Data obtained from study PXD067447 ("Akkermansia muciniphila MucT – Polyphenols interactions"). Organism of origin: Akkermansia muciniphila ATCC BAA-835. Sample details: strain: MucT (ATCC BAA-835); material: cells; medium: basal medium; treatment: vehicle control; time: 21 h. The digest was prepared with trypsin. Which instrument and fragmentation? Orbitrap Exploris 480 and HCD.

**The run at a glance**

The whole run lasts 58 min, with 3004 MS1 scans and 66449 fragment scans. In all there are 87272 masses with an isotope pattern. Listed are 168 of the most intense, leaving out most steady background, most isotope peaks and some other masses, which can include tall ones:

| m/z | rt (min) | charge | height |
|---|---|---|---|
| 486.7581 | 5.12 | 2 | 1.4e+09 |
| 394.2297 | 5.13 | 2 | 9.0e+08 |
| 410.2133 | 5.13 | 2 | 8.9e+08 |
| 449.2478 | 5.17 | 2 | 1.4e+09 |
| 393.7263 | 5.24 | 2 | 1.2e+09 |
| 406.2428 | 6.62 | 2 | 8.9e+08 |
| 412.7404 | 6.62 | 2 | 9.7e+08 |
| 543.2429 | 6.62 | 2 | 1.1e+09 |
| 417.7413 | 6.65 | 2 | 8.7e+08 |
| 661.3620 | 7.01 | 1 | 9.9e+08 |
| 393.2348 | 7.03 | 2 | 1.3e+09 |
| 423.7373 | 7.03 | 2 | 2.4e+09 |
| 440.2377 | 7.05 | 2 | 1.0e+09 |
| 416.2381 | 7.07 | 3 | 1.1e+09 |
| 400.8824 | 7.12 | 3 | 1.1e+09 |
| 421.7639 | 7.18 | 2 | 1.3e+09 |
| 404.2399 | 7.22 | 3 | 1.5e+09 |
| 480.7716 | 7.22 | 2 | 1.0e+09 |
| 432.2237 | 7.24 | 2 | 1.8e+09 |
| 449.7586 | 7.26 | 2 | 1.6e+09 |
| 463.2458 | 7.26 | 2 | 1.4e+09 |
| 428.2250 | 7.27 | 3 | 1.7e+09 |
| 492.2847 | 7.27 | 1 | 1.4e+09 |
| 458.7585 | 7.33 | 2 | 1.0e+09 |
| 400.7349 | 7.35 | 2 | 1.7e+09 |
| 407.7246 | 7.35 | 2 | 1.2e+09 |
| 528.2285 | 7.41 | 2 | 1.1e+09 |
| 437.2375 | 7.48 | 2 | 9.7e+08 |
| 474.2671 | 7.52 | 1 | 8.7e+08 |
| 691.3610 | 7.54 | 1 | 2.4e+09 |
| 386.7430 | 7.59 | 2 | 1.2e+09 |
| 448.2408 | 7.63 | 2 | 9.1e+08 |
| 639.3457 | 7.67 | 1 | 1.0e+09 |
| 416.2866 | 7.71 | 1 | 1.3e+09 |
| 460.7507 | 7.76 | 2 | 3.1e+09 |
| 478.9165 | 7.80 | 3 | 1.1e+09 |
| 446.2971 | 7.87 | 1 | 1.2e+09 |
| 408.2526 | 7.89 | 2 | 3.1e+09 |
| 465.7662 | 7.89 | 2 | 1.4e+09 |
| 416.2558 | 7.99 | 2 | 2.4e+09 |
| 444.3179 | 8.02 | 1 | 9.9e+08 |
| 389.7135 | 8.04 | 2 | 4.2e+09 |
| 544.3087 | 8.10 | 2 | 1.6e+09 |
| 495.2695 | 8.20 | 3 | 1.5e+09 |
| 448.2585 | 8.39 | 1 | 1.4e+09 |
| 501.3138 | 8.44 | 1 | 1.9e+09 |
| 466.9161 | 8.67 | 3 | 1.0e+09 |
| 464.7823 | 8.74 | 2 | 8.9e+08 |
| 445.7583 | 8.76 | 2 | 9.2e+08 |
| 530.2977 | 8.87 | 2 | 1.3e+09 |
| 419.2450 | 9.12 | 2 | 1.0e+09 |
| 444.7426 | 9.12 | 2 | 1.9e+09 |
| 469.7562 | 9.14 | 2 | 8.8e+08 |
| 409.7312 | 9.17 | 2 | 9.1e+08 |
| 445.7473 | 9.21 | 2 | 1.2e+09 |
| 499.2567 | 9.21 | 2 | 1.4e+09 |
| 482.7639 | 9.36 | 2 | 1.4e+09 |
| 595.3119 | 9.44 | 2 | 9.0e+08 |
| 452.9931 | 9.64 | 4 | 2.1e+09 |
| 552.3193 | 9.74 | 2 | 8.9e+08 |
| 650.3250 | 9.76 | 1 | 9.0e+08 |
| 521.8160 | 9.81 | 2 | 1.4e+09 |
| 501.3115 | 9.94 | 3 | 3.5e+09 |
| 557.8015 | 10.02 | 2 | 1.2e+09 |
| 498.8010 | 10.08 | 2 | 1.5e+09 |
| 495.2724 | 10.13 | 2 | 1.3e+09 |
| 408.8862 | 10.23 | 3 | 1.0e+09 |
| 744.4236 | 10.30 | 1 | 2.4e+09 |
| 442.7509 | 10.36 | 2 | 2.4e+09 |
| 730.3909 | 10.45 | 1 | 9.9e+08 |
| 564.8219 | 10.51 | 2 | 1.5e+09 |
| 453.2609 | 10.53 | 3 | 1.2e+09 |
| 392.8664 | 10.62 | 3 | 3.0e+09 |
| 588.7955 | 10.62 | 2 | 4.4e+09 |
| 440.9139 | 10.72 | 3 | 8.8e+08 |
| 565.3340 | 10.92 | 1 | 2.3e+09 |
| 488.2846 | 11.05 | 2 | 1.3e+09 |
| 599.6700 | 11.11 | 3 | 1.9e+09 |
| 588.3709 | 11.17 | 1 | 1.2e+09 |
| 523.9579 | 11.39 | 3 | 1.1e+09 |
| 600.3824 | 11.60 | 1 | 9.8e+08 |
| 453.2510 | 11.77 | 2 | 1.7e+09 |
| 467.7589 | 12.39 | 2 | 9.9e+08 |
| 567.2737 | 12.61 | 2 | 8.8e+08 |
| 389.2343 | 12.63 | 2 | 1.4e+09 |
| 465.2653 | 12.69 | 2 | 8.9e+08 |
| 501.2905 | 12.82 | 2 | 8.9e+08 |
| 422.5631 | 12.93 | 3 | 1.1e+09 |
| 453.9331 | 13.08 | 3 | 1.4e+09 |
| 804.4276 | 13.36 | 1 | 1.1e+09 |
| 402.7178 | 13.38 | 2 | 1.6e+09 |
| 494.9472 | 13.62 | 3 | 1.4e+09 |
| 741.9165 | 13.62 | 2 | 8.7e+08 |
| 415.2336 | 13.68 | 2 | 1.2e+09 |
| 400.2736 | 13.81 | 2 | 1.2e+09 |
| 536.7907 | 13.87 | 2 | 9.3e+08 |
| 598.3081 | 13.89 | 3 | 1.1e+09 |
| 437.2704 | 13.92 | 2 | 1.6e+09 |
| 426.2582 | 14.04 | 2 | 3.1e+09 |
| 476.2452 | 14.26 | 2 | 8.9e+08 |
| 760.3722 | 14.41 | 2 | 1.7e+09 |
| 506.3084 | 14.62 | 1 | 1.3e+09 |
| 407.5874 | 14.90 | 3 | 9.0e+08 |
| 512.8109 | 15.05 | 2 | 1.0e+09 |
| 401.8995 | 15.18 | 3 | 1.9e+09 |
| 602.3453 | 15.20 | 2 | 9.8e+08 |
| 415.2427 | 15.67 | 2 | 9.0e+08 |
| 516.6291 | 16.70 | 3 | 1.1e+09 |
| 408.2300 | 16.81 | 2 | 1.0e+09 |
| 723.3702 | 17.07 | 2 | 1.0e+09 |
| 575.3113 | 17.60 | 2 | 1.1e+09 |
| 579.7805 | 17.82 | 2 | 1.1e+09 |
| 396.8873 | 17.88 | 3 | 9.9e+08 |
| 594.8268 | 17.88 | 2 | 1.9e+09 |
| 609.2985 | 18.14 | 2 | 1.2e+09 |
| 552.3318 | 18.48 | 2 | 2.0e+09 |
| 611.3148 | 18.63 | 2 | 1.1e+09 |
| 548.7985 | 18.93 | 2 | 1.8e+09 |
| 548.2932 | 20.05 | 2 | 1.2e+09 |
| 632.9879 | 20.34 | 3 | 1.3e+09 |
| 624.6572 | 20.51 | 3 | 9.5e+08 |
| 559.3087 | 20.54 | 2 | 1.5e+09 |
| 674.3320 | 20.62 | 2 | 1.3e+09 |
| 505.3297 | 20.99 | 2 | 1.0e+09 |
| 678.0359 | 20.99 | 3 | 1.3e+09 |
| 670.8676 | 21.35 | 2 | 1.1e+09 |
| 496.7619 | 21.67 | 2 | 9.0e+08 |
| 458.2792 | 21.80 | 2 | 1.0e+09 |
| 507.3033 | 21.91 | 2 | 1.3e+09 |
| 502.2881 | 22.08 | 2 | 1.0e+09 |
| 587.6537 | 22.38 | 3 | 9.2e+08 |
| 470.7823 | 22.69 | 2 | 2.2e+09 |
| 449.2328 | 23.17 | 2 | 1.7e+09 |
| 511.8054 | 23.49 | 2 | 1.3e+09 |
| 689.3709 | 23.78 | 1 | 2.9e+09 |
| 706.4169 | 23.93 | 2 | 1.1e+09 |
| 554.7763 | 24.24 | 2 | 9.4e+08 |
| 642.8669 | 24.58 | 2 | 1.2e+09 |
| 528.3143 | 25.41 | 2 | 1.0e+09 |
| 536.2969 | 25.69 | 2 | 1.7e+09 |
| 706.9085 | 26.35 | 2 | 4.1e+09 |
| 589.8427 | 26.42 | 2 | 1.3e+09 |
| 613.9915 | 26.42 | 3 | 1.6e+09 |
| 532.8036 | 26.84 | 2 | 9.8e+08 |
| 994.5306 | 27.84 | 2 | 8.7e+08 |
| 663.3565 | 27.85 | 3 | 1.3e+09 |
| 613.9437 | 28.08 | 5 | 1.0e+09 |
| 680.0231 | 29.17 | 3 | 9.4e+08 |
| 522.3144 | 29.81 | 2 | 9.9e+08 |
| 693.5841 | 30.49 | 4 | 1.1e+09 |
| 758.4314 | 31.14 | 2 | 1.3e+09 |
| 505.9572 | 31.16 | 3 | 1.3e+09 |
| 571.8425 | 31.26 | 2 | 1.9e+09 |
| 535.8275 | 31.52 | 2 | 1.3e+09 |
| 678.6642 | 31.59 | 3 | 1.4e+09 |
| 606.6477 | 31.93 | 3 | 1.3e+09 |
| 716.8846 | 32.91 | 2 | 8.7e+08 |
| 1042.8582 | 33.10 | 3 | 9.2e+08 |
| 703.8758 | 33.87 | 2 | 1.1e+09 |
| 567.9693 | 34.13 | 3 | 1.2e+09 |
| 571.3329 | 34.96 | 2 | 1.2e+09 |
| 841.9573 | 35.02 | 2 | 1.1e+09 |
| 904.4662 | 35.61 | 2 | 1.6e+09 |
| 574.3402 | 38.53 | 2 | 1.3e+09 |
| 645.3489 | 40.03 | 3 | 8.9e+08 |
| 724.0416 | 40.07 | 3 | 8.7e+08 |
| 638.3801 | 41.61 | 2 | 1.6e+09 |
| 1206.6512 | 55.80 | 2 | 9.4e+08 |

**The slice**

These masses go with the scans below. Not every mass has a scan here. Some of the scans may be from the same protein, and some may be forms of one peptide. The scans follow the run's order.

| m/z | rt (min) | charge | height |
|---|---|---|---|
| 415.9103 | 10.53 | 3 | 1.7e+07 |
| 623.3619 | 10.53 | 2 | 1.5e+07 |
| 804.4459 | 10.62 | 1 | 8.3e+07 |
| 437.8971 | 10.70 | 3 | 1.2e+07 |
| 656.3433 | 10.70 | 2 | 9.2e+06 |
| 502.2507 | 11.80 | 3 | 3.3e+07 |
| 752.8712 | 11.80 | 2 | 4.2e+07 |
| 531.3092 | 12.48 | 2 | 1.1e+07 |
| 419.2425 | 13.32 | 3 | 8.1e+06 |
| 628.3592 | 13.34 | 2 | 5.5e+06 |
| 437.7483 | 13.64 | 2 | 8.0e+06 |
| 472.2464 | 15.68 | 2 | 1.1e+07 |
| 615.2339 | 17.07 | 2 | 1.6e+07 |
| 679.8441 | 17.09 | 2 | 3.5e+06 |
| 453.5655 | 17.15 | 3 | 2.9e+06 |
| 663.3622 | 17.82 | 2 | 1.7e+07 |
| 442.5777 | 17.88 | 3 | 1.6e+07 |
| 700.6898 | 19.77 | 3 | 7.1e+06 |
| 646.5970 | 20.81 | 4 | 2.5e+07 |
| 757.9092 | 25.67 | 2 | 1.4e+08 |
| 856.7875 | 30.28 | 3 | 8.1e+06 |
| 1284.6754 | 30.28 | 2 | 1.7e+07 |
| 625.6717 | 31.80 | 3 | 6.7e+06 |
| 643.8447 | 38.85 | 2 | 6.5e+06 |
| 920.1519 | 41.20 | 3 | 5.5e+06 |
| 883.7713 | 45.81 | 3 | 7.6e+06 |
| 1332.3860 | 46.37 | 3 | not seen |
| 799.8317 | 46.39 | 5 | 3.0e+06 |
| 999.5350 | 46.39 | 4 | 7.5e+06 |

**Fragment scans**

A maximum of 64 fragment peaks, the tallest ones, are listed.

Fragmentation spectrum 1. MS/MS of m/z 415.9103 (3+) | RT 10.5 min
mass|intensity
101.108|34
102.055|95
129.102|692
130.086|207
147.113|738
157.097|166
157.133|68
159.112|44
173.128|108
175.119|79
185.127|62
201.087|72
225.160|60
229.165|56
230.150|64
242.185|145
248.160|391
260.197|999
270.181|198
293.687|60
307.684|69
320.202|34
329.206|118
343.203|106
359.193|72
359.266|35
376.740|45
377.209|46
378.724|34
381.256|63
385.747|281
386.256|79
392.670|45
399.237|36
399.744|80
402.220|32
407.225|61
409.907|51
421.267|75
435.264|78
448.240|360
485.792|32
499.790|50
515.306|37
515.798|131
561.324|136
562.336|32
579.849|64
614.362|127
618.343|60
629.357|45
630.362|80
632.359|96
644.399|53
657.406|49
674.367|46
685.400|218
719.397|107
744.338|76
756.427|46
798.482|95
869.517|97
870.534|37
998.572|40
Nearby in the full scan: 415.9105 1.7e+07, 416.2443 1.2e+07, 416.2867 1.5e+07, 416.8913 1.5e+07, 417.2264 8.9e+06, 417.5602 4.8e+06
First choice: SKRLEALAETK
Estimated confidence: high
Protein: Secretion protein HlyD family protein (Amuc_1382, B2UKT3)
Fragment ions:
- Imm-K, 101.108
- Imm-E, 102.055
- y1-H2O, 129.102
- y1-NH3, 130.086
- y1, 147.113
- int(AL-CO), 157.133
- int(AL), 185.127
- int(EA), 201.087
- y2-H2O, 230.150
- y2, 248.160
- b5(2+), 307.684
- b6(2+), 343.203
- y3-H2O, 359.193
- int(RLE), 399.237
- b7(2+), 399.744
- precursor-H2O(3+), 409.907
- b8(2+), 435.264
- y4, 448.240
- y9(2+), 515.798
- y5, 561.324
- y10(2+), 579.849
- b5, 614.362
- y6, 632.359
- a6, 657.406
- b6, 685.400
- b7, 798.482
- b8, 869.517

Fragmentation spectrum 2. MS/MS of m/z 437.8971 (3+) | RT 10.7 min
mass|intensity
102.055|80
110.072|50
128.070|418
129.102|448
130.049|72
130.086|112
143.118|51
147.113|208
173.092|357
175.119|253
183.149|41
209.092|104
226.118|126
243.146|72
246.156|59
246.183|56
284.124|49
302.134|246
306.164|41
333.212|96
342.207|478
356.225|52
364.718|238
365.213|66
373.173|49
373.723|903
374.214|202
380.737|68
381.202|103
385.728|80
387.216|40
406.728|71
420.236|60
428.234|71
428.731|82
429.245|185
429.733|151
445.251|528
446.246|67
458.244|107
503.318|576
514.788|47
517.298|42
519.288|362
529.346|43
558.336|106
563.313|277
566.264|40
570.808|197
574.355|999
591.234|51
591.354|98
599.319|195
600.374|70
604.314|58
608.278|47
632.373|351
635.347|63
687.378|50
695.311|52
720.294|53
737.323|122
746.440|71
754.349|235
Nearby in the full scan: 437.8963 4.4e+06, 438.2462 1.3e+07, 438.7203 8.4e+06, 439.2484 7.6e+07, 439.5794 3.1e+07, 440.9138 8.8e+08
First choice: NGPRAEEIAQAR
Estimated confidence: high
Protein: Secretion protein HlyD family protein (Amuc_1382, B2UKT3)
Fragment ions:
- Imm-E, 102.055
- y1, 175.119
- y2, 246.156
- y3, 374.214
- y4, 445.251
- y5, 558.336
- y10(2+), 570.808
- y11(2+), 599.319
- b6-NH3, 608.278
- y6, 687.378
- b7-NH3, 737.323
- b7, 754.349

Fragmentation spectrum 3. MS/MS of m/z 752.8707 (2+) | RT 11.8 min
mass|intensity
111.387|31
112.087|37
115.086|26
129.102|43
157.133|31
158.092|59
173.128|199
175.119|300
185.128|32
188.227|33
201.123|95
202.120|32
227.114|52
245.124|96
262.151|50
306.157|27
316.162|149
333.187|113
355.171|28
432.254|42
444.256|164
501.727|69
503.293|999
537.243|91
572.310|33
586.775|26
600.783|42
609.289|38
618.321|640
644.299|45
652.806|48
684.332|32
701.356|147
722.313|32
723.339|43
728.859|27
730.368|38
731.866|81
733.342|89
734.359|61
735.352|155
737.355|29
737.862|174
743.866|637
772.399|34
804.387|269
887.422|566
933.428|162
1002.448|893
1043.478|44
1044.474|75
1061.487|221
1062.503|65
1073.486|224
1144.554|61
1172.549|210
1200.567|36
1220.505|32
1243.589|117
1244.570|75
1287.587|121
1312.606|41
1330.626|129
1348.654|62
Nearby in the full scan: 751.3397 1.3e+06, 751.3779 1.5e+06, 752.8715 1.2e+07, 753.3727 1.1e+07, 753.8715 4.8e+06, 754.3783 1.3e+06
First choice: SISRQEADDAVASR
Estimated confidence: high
Protein: Secretion protein HlyD family protein (Amuc_1382, B2UKT3)
Fragment ions:
- Imm-R-NH3, 112.087
- y1-NH3, 158.092
- a2, 173.128
- y1, 175.119
- b2, 201.123
- y2-NH3, 245.124
- y2, 262.151
- y3-NH3, 316.162
- y3, 333.187
- y4, 432.254
- b4, 444.256
- b9(2+), 501.727
- y5, 503.293
- b10(2+), 537.243
- b5, 572.310
- b11(2+), 586.775
- y11-NH3(2+), 600.783
- y11(2+), 609.289
- y6, 618.321
- y12-NH3(2+), 644.299
- y12(2+), 652.806
- b6-NH3, 684.332
- b6, 701.356
- y7, 733.342
- precursor-H2O(2+), 743.866
- b7, 772.399
- y8, 804.387
- b8, 887.422
- y9, 933.428
- b9, 1002.448
- y10-H2O, 1043.478
- y10-NH3, 1044.474
- y10, 1061.487
- b10, 1073.486
- a11, 1144.554
- b11, 1172.549
- y11-NH3, 1200.567
- b12, 1243.589
- y12-NH3, 1287.587
- b13-H2O, 1312.606
- b13, 1330.626

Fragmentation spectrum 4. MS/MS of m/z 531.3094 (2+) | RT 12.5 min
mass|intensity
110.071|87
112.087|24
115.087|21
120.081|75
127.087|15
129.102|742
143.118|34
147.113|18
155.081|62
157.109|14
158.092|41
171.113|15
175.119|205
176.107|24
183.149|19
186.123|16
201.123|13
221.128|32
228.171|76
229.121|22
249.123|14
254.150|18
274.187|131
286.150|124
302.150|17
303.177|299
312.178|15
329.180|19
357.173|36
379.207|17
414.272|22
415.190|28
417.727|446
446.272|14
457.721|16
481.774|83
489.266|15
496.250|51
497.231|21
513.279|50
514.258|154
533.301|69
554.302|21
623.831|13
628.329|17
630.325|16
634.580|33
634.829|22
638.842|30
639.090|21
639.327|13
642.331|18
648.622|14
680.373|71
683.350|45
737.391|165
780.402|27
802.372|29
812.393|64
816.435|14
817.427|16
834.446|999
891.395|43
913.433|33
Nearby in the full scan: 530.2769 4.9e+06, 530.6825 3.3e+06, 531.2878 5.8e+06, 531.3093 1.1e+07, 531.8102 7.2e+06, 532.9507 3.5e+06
First choice: VKPGFSATVR
Estimated confidence: high
Protein: Secretion protein HlyD family protein (Amuc_1382, B2UKT3)
Fragment ions:
- Imm-R-NH3, 112.087
- Imm-F, 120.081
- int(PG-CO), 127.087
- int(PG), 155.081
- y1-H2O, 157.109
- y1-NH3, 158.092
- y1, 175.119
- int(TV), 201.123
- b2, 228.171
- y2, 274.187
- int(PGF), 302.150
- y8(2+), 417.727
- y4, 446.272
- y9(2+), 481.774
- y5, 533.301
- y6, 680.373
- y7, 737.391
- y8-H2O, 816.435
- y8, 834.446

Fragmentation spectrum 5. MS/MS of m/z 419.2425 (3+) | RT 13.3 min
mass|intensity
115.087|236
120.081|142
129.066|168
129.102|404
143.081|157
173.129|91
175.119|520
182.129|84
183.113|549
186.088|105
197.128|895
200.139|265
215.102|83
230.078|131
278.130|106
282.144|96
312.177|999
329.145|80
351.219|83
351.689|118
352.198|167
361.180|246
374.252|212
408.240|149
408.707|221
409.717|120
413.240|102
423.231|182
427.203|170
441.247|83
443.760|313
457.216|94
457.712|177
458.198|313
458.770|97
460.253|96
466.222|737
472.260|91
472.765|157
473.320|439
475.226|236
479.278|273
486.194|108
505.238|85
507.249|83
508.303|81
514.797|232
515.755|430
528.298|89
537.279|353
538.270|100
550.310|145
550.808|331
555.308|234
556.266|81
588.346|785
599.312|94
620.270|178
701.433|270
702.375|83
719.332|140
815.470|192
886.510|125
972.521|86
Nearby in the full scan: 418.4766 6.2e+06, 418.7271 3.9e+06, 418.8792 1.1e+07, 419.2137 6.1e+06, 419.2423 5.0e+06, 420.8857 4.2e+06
First choice: QVAAANLDVARK
Estimated confidence: high
Protein: Secretion protein HlyD family protein (Amuc_1382, B2UKT3)
Fragment ions:
- y1-H2O, 129.102
- a2, 200.139
- b3-NH3, 282.144
- y6(2+), 351.219
- b4-H2O, 352.198
- y3, 374.252
- y7(2+), 408.240
- precursor-H2O(3+), 413.240
- b5-H2O, 423.231
- b5, 441.247
- y8(2+), 443.760
- y4, 473.320
- y9(2+), 479.278
- y10(2+), 514.797
- b6-H2O, 537.279
- b11(2+), 555.308
- y5, 588.346
- y6, 701.433
- y7, 815.470
- y8, 886.510

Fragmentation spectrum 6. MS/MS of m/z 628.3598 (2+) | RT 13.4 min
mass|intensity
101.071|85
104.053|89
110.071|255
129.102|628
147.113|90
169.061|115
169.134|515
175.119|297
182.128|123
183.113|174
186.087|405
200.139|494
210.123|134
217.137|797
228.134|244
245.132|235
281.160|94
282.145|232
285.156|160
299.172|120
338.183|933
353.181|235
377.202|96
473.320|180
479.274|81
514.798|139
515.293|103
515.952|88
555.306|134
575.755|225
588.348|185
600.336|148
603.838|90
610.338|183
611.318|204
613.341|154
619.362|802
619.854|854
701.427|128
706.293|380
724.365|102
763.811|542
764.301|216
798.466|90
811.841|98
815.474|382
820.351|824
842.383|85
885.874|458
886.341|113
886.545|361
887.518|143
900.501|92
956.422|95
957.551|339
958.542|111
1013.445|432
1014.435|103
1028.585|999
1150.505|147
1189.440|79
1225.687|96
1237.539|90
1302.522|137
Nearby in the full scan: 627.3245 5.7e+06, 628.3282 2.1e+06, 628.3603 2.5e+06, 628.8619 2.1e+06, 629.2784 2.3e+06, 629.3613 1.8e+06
The same neutral mass as scan 5, in a different charge state and at about the same time. Recurring here: that scan's b11(2+), y4, y5, y6, y7, y9(2+) and y10(2+).
First choice: QVAAANLDVARK
Estimated confidence: high
Protein: Secretion protein HlyD family protein (Amuc_1382, B2UKT3)
Fragment ions:
- a1, 101.071
- y1-H2O, 129.102
- y1, 147.113
- a2, 200.139
- b2-H2O, 210.123
- b2, 228.134
- b3-H2O, 281.160
- b3-NH3, 282.145
- b3, 299.172
- b4-NH3, 353.181
- y4, 473.320
- y9(2+), 479.274
- y10(2+), 514.798
- b11(2+), 555.306
- y5, 588.348
- precursor-H2O(2+), 619.362
- precursor-NH3(2+), 619.854
- y6, 701.427
- y7, 815.474
- y9, 957.551
- y10, 1028.585

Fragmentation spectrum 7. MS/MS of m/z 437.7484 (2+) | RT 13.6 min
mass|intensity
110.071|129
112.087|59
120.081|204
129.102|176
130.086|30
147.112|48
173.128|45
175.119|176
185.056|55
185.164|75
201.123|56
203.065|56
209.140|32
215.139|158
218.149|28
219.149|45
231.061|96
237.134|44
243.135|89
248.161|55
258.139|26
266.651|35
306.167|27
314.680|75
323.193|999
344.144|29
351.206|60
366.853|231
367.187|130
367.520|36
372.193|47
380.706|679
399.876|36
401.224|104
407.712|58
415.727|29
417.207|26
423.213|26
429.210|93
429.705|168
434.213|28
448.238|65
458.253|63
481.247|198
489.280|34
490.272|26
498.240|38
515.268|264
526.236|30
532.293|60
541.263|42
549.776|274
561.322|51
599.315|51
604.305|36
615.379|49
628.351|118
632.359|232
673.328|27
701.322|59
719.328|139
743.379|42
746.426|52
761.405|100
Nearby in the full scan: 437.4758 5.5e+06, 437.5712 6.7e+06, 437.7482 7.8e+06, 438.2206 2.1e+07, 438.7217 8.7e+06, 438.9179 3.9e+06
Against scan 1, the neutral mass is about 371.23 Da lighter. Recurring here: scan 1's y1, y2, y4, y5 and y6. Moved by the same mass: scan 1's b5 to 243.135 (b2 here).
First choice: LEALAETK
Estimated confidence: fairly high
Protein: Secretion protein HlyD family protein (Amuc_1382, B2UKT3)
Fragment ions:
- y1-H2O, 129.102
- y1-NH3, 130.086
- y1, 147.112
- a2, 215.139
- b2, 243.135
- y2, 248.161
- y7-H2O(2+), 372.193
- y4, 448.238
- y5, 561.322
- y6, 632.359
- y7-H2O, 743.379
- y7, 761.405

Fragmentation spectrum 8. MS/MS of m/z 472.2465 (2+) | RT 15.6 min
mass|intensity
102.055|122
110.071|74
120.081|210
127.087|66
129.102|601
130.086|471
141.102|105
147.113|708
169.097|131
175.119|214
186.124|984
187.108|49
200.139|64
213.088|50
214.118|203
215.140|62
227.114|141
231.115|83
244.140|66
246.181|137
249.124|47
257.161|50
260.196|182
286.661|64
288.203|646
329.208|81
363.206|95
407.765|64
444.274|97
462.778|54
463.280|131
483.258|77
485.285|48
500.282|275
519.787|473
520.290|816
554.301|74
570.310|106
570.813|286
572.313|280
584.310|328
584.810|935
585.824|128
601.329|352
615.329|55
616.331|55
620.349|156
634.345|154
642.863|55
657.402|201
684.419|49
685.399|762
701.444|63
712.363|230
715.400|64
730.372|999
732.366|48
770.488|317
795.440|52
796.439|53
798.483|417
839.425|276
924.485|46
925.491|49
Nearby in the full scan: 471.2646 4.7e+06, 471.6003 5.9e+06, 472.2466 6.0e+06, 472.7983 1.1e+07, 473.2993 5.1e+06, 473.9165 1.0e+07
First choice: NVETPDLR
Estimated confidence: high
Protein: Secretion protein HlyD family protein (Amuc_1382, B2UKT3)
Fragment ions:
- Imm-E, 102.055
- y1, 175.119
- a2, 186.124
- b2, 214.118
- y2, 288.203
- y4-NH3, 483.258
- y4, 500.282
- y5, 601.329
- y6-H2O, 712.363
- y6, 730.372
Apparently also in the isolation window: SRIQSLIK, 2+, precursor 472.80. Ions: y1 147.113, b2 244.140, y2 260.196, b4 485.285, b5 572.313, b6 685.399, b7 798.483

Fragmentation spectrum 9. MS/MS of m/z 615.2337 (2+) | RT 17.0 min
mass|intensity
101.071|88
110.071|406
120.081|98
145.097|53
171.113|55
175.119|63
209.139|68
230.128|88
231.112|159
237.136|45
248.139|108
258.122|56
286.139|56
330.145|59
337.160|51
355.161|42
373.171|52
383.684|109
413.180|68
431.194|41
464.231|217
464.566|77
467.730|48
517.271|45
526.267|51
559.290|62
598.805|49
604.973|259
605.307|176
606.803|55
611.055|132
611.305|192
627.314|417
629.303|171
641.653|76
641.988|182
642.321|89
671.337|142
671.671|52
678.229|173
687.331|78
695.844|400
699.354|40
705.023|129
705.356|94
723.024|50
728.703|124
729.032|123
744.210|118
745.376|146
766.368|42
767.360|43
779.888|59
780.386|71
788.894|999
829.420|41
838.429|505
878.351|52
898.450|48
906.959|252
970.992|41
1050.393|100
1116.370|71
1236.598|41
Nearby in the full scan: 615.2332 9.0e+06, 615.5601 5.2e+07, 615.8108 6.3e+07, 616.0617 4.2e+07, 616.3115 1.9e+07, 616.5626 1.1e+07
First choice: no peptide assigned

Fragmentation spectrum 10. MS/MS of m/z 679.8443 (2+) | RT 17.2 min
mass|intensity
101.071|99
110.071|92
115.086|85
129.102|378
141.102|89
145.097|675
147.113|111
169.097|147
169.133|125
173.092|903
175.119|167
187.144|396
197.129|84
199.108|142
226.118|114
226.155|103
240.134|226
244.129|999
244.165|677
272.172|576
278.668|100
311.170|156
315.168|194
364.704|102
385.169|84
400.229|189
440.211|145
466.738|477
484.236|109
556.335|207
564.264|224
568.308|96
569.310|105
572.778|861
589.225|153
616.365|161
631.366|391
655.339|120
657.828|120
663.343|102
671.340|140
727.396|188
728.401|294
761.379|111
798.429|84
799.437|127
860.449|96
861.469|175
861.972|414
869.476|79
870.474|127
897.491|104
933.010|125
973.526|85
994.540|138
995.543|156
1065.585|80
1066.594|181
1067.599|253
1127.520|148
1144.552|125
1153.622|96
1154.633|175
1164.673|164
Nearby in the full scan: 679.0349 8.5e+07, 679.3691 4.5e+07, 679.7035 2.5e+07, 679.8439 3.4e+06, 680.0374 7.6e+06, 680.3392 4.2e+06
First choice: TIPDNFDRPGAR
Estimated confidence: fairly high
Protein: Glycosyl transferase, WecB/TagA/CpsF family (Amuc_0879, B2UQH7)
Fragment ions:
- y1, 175.119
- a2, 187.144
- b2-H2O, 197.129
- int(PGA), 226.118
- y4, 400.229
- int(IPDN), 440.211
- y8(2+), 466.738
- y5, 556.335
- y10-NH3(2+), 564.264
- y10(2+), 572.778
- int(PDNFD), 589.225
- y10-NH3, 1127.520
- y10, 1144.552
Apparently also in the isolation window: TAAAPAAAEKSPVAAPESAVPK, 3+, precursor 678.70. Ions: y1 147.113, b2 173.092, b3 244.129, y2 244.165, b4 315.168, y7 727.396, y9 869.476

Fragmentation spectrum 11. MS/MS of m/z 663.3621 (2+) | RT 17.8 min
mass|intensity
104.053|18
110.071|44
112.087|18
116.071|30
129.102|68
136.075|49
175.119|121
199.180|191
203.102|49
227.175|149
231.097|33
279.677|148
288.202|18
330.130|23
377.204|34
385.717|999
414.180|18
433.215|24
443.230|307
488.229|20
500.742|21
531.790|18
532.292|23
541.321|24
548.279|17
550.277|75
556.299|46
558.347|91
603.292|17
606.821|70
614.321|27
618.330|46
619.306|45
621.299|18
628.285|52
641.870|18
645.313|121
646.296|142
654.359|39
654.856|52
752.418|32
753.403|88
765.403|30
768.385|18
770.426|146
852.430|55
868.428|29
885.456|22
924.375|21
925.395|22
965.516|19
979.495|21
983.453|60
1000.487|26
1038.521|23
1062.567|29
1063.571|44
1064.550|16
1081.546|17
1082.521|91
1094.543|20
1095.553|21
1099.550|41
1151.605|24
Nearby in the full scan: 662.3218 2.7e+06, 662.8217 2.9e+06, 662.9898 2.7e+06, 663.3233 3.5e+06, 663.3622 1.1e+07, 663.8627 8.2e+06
First choice: IIVDDPDNRLR
Estimated confidence: high
Protein: Secretion protein HlyD family protein (Amuc_1382, B2UKT3)
Fragment ions:
- Imm-R-NH3, 112.087
- y1, 175.119
- a2, 199.180
- b2, 227.175
- y2, 288.202
- int(VDD), 330.130
- y6-NH3(2+), 377.204
- y6(2+), 385.717
- y7(2+), 443.230
- y8(2+), 500.742
- y4-NH3, 541.321
- y9(2+), 550.277
- b5, 556.299
- y4, 558.347
- y10(2+), 606.821
- precursor-H2O(2+), 654.359
- precursor-H2O(2+) M+1, 654.856
- y6-H2O, 752.418
- y6-NH3, 753.403
- b7, 768.385
- y6, 770.426
- y7-NH3, 868.428
- y7, 885.456
- y8-NH3, 983.453
- y8, 1000.487
- b9, 1038.521
- y9-H2O, 1081.546
- y9-NH3, 1082.521
- y9, 1099.550
- b10, 1151.605

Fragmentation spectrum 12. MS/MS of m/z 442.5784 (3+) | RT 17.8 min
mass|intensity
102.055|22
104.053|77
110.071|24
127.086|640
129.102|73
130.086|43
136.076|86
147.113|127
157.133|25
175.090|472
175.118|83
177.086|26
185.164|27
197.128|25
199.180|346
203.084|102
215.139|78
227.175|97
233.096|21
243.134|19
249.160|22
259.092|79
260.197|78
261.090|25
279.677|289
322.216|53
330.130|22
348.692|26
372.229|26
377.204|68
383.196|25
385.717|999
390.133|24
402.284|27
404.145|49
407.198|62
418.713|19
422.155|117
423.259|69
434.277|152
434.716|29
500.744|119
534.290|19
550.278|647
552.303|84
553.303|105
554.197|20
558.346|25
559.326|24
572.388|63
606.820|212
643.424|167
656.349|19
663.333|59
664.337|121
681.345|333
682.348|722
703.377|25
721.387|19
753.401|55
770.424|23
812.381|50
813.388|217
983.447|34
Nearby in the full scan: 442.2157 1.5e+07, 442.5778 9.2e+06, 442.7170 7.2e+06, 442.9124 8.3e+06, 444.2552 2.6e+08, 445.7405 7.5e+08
Same neutral mass as scan 11, in a different charge state and at about the same time. Shared peaks include that scan's b2, y1, y4, y6, y6(2+), y8(2+), y9(2+) and y10(2+).
First choice: IIVDDPDNRLR
Estimated confidence: high
Protein: Secretion protein HlyD family protein (Amuc_1382, B2UKT3)
Fragment ions:
- y1, 175.118
- a2, 199.180
- b2, 227.175
- y4(2+), 279.677
- int(VDD), 330.130
- y6-NH3(2+), 377.204
- y6(2+), 385.717
- b4-H2O, 423.259
- y7-NH3(2+), 434.716
- y8(2+), 500.744
- y9(2+), 550.278
- y4, 558.346
- y10(2+), 606.820
- y5-NH3, 656.349
- y6-NH3, 753.401
- y6, 770.424
- y8-NH3, 983.447

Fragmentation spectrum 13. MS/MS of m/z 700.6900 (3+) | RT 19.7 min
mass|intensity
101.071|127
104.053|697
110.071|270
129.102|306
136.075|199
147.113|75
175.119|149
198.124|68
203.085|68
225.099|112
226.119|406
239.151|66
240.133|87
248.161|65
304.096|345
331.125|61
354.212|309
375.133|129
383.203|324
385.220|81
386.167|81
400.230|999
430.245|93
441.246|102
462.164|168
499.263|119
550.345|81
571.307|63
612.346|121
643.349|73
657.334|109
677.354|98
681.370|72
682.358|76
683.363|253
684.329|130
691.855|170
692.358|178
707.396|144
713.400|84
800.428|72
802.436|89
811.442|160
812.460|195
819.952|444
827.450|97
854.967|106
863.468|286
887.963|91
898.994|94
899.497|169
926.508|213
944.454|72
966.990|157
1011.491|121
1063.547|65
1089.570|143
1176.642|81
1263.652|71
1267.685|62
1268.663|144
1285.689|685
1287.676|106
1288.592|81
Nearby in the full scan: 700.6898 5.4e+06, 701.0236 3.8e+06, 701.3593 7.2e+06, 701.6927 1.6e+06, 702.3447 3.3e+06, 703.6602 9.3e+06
First choice: GDMASPQKPVYNISLNHTK
Estimated confidence: low
Alternative assignments: GDMASPQKPVYNLSLNHTK (low)
I/L variants: identical fragment masses.
Protein: Secretion protein HlyD family protein (Amuc_1382, B2UKT3)
Fragment ions, taking the likeliest candidate:
- Imm-Q, 101.071
- Imm-M, 104.053
- Imm-H, 110.071
- y1-H2O, 129.102
- Imm-Y, 136.075
- y1, 147.113
- int(PQ-CO), 198.124
- int(MA), 203.085
- int(PQ), 226.119
- y2, 248.161
- b3, 304.096
- int(PQK), 354.212
- b4, 375.133
- y3, 385.220
- int(SPQK), 441.246
- b5, 462.164
- y4, 499.263
- y5, 612.346
- y11(2+), 643.349
- y6-H2O, 681.370
- y6-NH3, 682.358
- y12(2+), 707.396
- int(PQKPVY), 713.400
- y14-NH3(2+), 811.442
- y7, 812.460
- y14(2+), 819.952
- y15(2+), 863.468
- y16(2+), 898.994
- y16(2+) M+1, 899.497
- y8, 926.508
- b10, 1011.491
- y9, 1089.570
- y11-H2O, 1267.685
- y11-NH3, 1268.663
- y11, 1285.689
- b12, 1288.592

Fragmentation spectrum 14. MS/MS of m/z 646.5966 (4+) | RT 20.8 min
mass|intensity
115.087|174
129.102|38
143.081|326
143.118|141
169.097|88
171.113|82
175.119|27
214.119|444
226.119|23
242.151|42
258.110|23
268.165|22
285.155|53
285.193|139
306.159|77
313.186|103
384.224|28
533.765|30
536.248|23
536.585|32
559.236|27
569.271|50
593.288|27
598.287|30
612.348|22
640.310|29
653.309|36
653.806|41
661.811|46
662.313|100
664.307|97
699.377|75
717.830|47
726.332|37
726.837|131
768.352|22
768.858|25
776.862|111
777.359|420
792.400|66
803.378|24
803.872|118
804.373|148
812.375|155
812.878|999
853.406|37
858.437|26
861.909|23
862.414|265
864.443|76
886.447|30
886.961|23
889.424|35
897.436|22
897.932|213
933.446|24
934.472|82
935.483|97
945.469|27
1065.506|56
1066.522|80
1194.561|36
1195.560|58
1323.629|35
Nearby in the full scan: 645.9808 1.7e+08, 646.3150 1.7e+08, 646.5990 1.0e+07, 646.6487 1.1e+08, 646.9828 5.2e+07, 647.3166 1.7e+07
First choice: ILEKGDMASPQKPVYNISLNHTK
Estimated confidence: very low
Alternative assignments: ILEKGDMASPQKPVYNLSLNHTK (very low)
I/L variants: identical fragment masses.
Protein: Secretion protein HlyD family protein (Amuc_1382, B2UKT3), if the peptide is right
Fragment ions, taking the likeliest candidate:
- y1-H2O, 129.102
- y5, 612.348
- y6, 699.377
- b8, 858.437
- b16(2+), 886.447
- b9, 945.469
Apparently also in the isolation window: AAAVATEQEMAAKTQEMR, 3+, precursor 645.98. Ions: b2 143.081, y1 175.119, b3 214.119, y2 306.159, b4 313.186, b5 384.224, y5 664.307, y6 792.400, y8 934.472, y10 1194.561

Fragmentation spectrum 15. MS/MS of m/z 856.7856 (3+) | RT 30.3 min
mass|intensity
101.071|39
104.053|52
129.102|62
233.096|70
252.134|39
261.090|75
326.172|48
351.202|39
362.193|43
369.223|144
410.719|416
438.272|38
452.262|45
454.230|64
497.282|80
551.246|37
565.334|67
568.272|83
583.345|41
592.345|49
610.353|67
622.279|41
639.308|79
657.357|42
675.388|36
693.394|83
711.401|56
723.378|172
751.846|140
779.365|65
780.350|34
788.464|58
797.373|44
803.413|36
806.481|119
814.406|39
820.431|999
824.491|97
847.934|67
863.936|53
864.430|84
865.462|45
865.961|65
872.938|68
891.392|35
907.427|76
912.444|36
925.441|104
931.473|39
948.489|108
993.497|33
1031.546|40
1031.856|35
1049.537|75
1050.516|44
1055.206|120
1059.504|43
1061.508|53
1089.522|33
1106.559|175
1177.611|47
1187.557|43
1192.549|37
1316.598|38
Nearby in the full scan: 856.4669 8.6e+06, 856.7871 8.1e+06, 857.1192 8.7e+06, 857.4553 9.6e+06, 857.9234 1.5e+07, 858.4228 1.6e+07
First choice: LGAPATVTIPLDQNAGTQPPEQPRP
Estimated confidence: fairly high
Protein: Secretion protein HlyD family protein (Amuc_1382, B2UKT3)
Fragment ions:
- Imm-Q, 101.071
- int(PLD), 326.172
- y6(2+), 362.193
- y3, 369.223
- y7(2+), 410.719
- int(PLDQ), 454.230
- y4, 497.282
- int(PLDQN), 568.272
- int(PATVTI), 583.345
- b7-H2O, 592.345
- b7, 610.353
- int(PLDQNA), 639.308
- b8-H2O, 693.394
- b8, 711.401
- y6, 723.378
- b9-H2O, 806.481
- y7, 820.431
- b9, 824.491
- y16-H2O(2+), 863.936
- y16-NH3(2+), 864.430
- y16(2+), 872.938
- y8, 948.489
- y9, 1049.537
- y10-NH3, 1089.522
- y10, 1106.559

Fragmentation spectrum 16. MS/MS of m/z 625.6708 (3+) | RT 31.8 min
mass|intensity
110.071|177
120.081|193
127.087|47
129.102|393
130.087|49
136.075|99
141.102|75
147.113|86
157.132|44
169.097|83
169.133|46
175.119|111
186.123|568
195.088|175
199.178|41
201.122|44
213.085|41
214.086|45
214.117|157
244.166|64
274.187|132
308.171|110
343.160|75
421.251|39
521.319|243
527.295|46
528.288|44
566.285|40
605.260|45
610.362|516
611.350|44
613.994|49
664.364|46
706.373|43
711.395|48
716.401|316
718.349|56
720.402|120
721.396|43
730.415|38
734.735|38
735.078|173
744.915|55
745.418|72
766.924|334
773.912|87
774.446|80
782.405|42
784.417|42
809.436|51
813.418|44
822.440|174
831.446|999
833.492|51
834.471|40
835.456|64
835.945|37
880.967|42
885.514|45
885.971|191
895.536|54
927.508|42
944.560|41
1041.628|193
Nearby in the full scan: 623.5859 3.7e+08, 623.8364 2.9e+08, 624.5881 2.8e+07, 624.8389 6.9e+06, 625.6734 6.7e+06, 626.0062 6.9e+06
First choice: NVETPDLRTALVYEVR
Estimated confidence: high
Protein: Secretion protein HlyD family protein (Amuc_1382, B2UKT3)
Fragment ions:
- Imm-Y, 136.075
- y1, 175.119
- a2, 186.123
- int(PD), 213.085
- b2, 214.117
- y2, 274.187
- b3, 343.160
- y10(2+), 610.362
- y12(2+), 716.401
- y13(2+), 766.924
- y14-H2O(2+), 822.440
- y14(2+), 831.446

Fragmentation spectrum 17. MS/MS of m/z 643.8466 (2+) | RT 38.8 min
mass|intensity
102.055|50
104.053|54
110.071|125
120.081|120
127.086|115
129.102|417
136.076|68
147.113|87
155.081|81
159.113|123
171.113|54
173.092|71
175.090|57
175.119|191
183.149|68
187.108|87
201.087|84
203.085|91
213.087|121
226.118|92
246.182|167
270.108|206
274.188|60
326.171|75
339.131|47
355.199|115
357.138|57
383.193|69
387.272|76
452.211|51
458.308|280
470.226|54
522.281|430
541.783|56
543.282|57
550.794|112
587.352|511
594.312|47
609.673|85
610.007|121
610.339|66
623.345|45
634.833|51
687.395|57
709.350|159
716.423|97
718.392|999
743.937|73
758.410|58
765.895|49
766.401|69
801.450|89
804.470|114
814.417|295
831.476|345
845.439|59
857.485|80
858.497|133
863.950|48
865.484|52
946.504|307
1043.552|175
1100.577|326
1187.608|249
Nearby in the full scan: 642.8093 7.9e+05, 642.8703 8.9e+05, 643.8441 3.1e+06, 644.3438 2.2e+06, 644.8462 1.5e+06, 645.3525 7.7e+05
First choice: VSGPDLMEALVR
Estimated confidence: fairly high
Protein: Glycosyl transferase, WecB/TagA/CpsF family (Amuc_0879, B2UQH7)
Fragment ions:
- Imm-E, 102.055
- Imm-M, 104.053
- int(GP-CO), 127.086
- int(GP), 155.081
- a2, 159.113
- int(EA-CO), 173.092
- y1, 175.119
- b2, 187.108
- int(EA), 201.087
- int(PD), 213.087
- b3-H2O, 226.118
- int(GPD), 270.108
- y2, 274.188
- int(PDL), 326.171
- int(SGPD), 357.138
- int(GPDL), 383.193
- y3, 387.272
- y4, 458.308
- y9(2+), 522.281
- y10-H2O(2+), 541.783
- y10(2+), 550.794
- y5, 587.352
- y11(2+), 594.312
- precursor-H2O(2+), 634.833
- y6, 718.392
- y7, 831.476
- y8, 946.504
- y9, 1043.552
- y10, 1100.577
- y11, 1187.608

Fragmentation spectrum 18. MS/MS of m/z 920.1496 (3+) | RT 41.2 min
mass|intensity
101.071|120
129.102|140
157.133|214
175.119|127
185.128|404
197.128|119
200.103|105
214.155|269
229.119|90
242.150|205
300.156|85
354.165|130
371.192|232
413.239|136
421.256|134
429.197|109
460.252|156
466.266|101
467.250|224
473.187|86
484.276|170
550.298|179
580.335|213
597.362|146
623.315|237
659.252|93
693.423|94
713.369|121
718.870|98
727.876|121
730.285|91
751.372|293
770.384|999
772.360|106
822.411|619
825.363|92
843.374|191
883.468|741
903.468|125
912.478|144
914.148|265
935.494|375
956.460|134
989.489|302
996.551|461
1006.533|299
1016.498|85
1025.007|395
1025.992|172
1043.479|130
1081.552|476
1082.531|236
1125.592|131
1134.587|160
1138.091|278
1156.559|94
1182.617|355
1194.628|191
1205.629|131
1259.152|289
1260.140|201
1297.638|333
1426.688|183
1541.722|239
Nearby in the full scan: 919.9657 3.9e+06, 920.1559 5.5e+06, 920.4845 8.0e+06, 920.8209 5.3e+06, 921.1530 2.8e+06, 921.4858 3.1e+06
First choice: QLELLLAGSREEDVAQALAQYNQAK
Estimated confidence: high
Protein: Secretion protein HlyD family protein (Amuc_1382, B2UKT3)
Fragment ions:
- a1, 101.071
- y1-H2O, 129.102
- int(LA-CO), 157.133
- int(LA), 185.128
- int(AQ), 200.103
- a2, 214.155
- b2, 242.150
- b3-NH3, 354.165
- b3, 371.192
- y4, 460.252
- b4-H2O, 466.266
- b4-NH3, 467.250
- int(EEDV), 473.187
- b4, 484.276
- b5-NH3, 580.335
- b5, 597.362
- y5, 623.315
- b6-NH3, 693.423
- b13-H2O(2+), 718.870
- b13(2+), 727.876
- y6, 751.372
- y7, 822.411
- b17-H2O(2+), 903.468
- b17(2+), 912.478
- precursor-H2O(3+), 914.148
- y8, 935.494
- y18(2+), 989.489
- y9, 1006.533
- y19-NH3(2+), 1016.498
- y19(2+), 1025.007
- y20(2+), 1081.552
- y10, 1134.587
- y21(2+), 1138.091
- y22(2+), 1194.628
- y11, 1205.629
- y23(2+), 1259.152

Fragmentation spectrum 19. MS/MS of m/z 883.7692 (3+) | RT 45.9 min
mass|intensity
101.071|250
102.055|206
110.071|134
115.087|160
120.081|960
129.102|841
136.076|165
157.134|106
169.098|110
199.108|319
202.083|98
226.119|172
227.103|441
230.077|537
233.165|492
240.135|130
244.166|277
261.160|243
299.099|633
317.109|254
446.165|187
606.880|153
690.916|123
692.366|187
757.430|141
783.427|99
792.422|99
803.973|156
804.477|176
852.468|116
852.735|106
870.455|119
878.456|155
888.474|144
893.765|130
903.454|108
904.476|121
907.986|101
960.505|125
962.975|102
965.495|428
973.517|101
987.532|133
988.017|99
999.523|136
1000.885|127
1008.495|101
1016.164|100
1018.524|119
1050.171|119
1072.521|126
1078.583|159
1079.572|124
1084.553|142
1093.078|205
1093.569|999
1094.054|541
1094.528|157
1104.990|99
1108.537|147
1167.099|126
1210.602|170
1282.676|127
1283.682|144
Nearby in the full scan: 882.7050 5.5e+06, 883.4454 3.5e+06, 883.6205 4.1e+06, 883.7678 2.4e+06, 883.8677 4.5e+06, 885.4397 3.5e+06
First choice: NDSFPDTGFKGTVGFISSVAEFTPK isolated at M+1
Estimated confidence: fairly high
Protein: Secretion protein HlyD family protein (Amuc_1382, B2UKT3)
Fragment ions:
- Imm-E, 102.055
- Imm-F, 120.081
- y1-H2O, 129.102
- a2, 202.083
- b2, 230.077
- y2, 244.166
- b3-H2O, 299.099
- b3, 317.109
- b4-H2O, 446.165
- y6, 692.366
- y8, 878.456
- y17(2+), 907.986
- y9, 965.495
- y10, 1078.583
- y21-NH3(2+), 1084.553
- y21(2+), 1093.078
- y12, 1282.676
- y12 M+1, 1283.682

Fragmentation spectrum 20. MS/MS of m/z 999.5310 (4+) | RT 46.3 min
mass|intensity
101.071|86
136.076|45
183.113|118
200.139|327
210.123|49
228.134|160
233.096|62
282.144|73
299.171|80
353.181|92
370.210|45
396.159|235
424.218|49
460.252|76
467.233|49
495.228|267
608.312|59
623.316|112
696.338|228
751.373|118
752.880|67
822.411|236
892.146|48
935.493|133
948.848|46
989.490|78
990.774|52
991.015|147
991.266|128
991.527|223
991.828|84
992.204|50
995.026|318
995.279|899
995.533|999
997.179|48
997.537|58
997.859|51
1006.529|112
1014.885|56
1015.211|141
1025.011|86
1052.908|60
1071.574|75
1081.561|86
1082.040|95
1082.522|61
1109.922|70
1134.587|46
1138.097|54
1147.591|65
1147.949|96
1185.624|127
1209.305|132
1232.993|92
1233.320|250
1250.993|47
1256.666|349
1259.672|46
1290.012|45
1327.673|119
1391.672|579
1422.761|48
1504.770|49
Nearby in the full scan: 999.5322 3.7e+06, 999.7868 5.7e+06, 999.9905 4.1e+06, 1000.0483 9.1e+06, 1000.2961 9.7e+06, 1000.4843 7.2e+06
Against scan 18, the neutral mass is about 1236.67 Da heavier. Recurring here: scan 18's y7, y8, y9, y10, y18(2+), y19(2+), y20(2+) and y21(2+).
First choice: QVAAANLDVARKQLELLLAGSREEDVAQALAQYNQAK
Estimated confidence: fairly high
Protein: Secretion protein HlyD family protein (Amuc_1382, B2UKT3)
Fragment ions:
- a1, 101.071
- Imm-Y, 136.076
- a2, 200.139
- b2-H2O, 210.123
- b2, 228.134
- b3-NH3, 282.144
- b3, 299.171
- b4-NH3, 353.181
- b4, 370.210
- b5-NH3, 424.218
- y4, 460.252
- y5, 623.316
- y6, 751.373
- y7, 822.411
- y8, 935.493
- y18(2+), 989.490
- precursor-H2O(4+), 995.026
- precursor-NH3(4+), 995.279
- precursor-NH3(4+) M+1, 995.533
- y9, 1006.529
- y27(3+), 1014.885
- y19(2+), 1025.011
- y29(3+), 1071.574
- y20(2+), 1081.561
- y30(3+), 1109.922
- y10, 1134.587
- y21(2+), 1138.097
- y32(3+), 1185.624
- y33(3+), 1209.305
- y34(3+), 1232.993
- y34(3+) M+1, 1233.320
- y35(3+), 1256.666
- b27-NH3(2+), 1422.761
Apparently also in the isolation window: TMYVIPFCM[+15.9949]GPLDSPLAK, 2+, precursor 999.99. Ions: b2 233.096, b3 396.159, b4 495.228, b5 608.312, y13 1391.672

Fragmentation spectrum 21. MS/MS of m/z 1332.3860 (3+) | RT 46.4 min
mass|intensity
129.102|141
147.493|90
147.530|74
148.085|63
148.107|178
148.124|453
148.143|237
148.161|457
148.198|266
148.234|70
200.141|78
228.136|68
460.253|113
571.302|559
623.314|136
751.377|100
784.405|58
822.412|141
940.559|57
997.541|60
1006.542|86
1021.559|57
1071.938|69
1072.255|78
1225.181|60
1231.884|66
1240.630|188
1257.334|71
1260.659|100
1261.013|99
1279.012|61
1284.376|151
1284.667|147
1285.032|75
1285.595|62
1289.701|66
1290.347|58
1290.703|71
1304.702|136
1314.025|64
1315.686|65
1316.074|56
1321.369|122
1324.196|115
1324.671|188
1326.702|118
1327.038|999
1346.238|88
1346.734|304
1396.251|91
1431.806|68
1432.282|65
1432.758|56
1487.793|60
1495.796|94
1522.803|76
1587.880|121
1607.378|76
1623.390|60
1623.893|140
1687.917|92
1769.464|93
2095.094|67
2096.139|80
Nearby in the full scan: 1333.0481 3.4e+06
Same neutral mass as scan 20, at another charge and at about the same time. Shared peaks include that scan's b2, y4, y5, y6, y7 and y9.
First choice: QVAAANLDVARKQLELLLAGSREEDVAQALAQYNQAK
Estimated confidence: low
Protein: Secretion protein HlyD family protein (Amuc_1382, B2UKT3), if the peptide is right
Fragment ions:
- y1-H2O, 129.102
- a2, 200.141
- b2, 228.136
- y4, 460.253
- y5, 623.314
- y6, 751.377
- y7, 822.412
- y9, 1006.542
- y36(3+), 1289.701
- y12, 1304.702
- y24(2+), 1315.686
- precursor-NH3(3+), 1326.702
- b25(2+), 1346.238
- y32-NH3(2+), 1769.464

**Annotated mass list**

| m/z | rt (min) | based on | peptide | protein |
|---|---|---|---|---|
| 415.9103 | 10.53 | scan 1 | SKRLEALAETK | Secretion protein HlyD family protein (B2UKT3) |
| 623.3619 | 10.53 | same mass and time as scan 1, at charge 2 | SKRLEALAETK | Secretion protein HlyD family protein (B2UKT3) |
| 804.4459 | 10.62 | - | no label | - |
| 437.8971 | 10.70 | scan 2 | NGPRAEEIAQAR | Secretion protein HlyD family protein (B2UKT3) |
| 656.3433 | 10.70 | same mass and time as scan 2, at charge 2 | NGPRAEEIAQAR | Secretion protein HlyD family protein (B2UKT3) |
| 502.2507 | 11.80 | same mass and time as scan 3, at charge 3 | SISRQEADDAVASR | Secretion protein HlyD family protein (B2UKT3) |
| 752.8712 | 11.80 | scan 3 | SISRQEADDAVASR | Secretion protein HlyD family protein (B2UKT3) |
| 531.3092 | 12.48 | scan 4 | VKPGFSATVR | Secretion protein HlyD family protein (B2UKT3) |
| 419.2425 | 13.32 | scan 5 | QVAAANLDVARK | Secretion protein HlyD family protein (B2UKT3) |
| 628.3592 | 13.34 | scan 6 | QVAAANLDVARK | Secretion protein HlyD family protein (B2UKT3) |
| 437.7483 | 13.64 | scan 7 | LEALAETK | Secretion protein HlyD family protein (B2UKT3) |
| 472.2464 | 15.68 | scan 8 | NVETPDLR | Secretion protein HlyD family protein (B2UKT3) |
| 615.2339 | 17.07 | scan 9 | no label | - |
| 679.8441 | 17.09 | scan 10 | TIPDNFDRPGAR | Glycosyl transferase, WecB/TagA/CpsF family (B2UQH7) |
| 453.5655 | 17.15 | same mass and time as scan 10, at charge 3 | TIPDNFDRPGAR | Glycosyl transferase, WecB/TagA/CpsF family (B2UQH7) |
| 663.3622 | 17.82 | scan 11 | IIVDDPDNRLR | Secretion protein HlyD family protein (B2UKT3) |
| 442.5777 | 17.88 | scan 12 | IIVDDPDNRLR | Secretion protein HlyD family protein (B2UKT3) |
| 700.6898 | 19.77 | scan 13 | GDMASPQKPVYNISLNHTK (I or L uncertain) | Secretion protein HlyD family protein (B2UKT3) |
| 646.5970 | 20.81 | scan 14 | ILEKGDMASPQKPVYNISLNHTK (only a guess) | Secretion protein HlyD family protein (B2UKT3), if the peptide is right |
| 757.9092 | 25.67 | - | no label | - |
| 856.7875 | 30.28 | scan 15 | LGAPATVTIPLDQNAGTQPPEQPRP | Secretion protein HlyD family protein (B2UKT3) |
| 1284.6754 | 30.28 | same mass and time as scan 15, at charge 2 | LGAPATVTIPLDQNAGTQPPEQPRP | Secretion protein HlyD family protein (B2UKT3) |
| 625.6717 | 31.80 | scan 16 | NVETPDLRTALVYEVR | Secretion protein HlyD family protein (B2UKT3) |
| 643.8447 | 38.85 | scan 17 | VSGPDLMEALVR | Glycosyl transferase, WecB/TagA/CpsF family (B2UQH7) |
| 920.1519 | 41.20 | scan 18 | QLELLLAGSREEDVAQALAQYNQAK | Secretion protein HlyD family protein (B2UKT3) |
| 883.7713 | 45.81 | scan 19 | NDSFPDTGFKGTVGFISSVAEFTPK isolated at M+1 | Secretion protein HlyD family protein (B2UKT3) |
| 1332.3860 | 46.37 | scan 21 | QVAAANLDVARKQLELLLAGSREEDVAQALAQYNQAK (uncertain) | Secretion protein HlyD family protein (B2UKT3), if the peptide is right |
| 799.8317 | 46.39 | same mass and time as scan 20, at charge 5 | QVAAANLDVARKQLELLLAGSREEDVAQALAQYNQAK | Secretion protein HlyD family protein (B2UKT3) |
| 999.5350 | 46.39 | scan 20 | QVAAANLDVARKQLELLLAGSREEDVAQALAQYNQAK | Secretion protein HlyD family protein (B2UKT3) |

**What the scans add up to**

- Scans 1, 2, 3, 4, 5, 6, 7, 8, 11, 12, 13, 15, 16, 18, 19 and 20: 14 peptides of Secretion protein HlyD family protein (Amuc_1382, B2UKT3). These scans cover residues 102-113, 130-191, 222-240 and 254-340 of its 340 residues. Scans 14 and 21 may belong here too.
- Scans 10 and 17: 2 peptides of Glycosyl transferase, WecB/TagA/CpsF family (Amuc_0879, B2UQH7). These scans cover residues 2-13 and 104-115 of its 265 residues.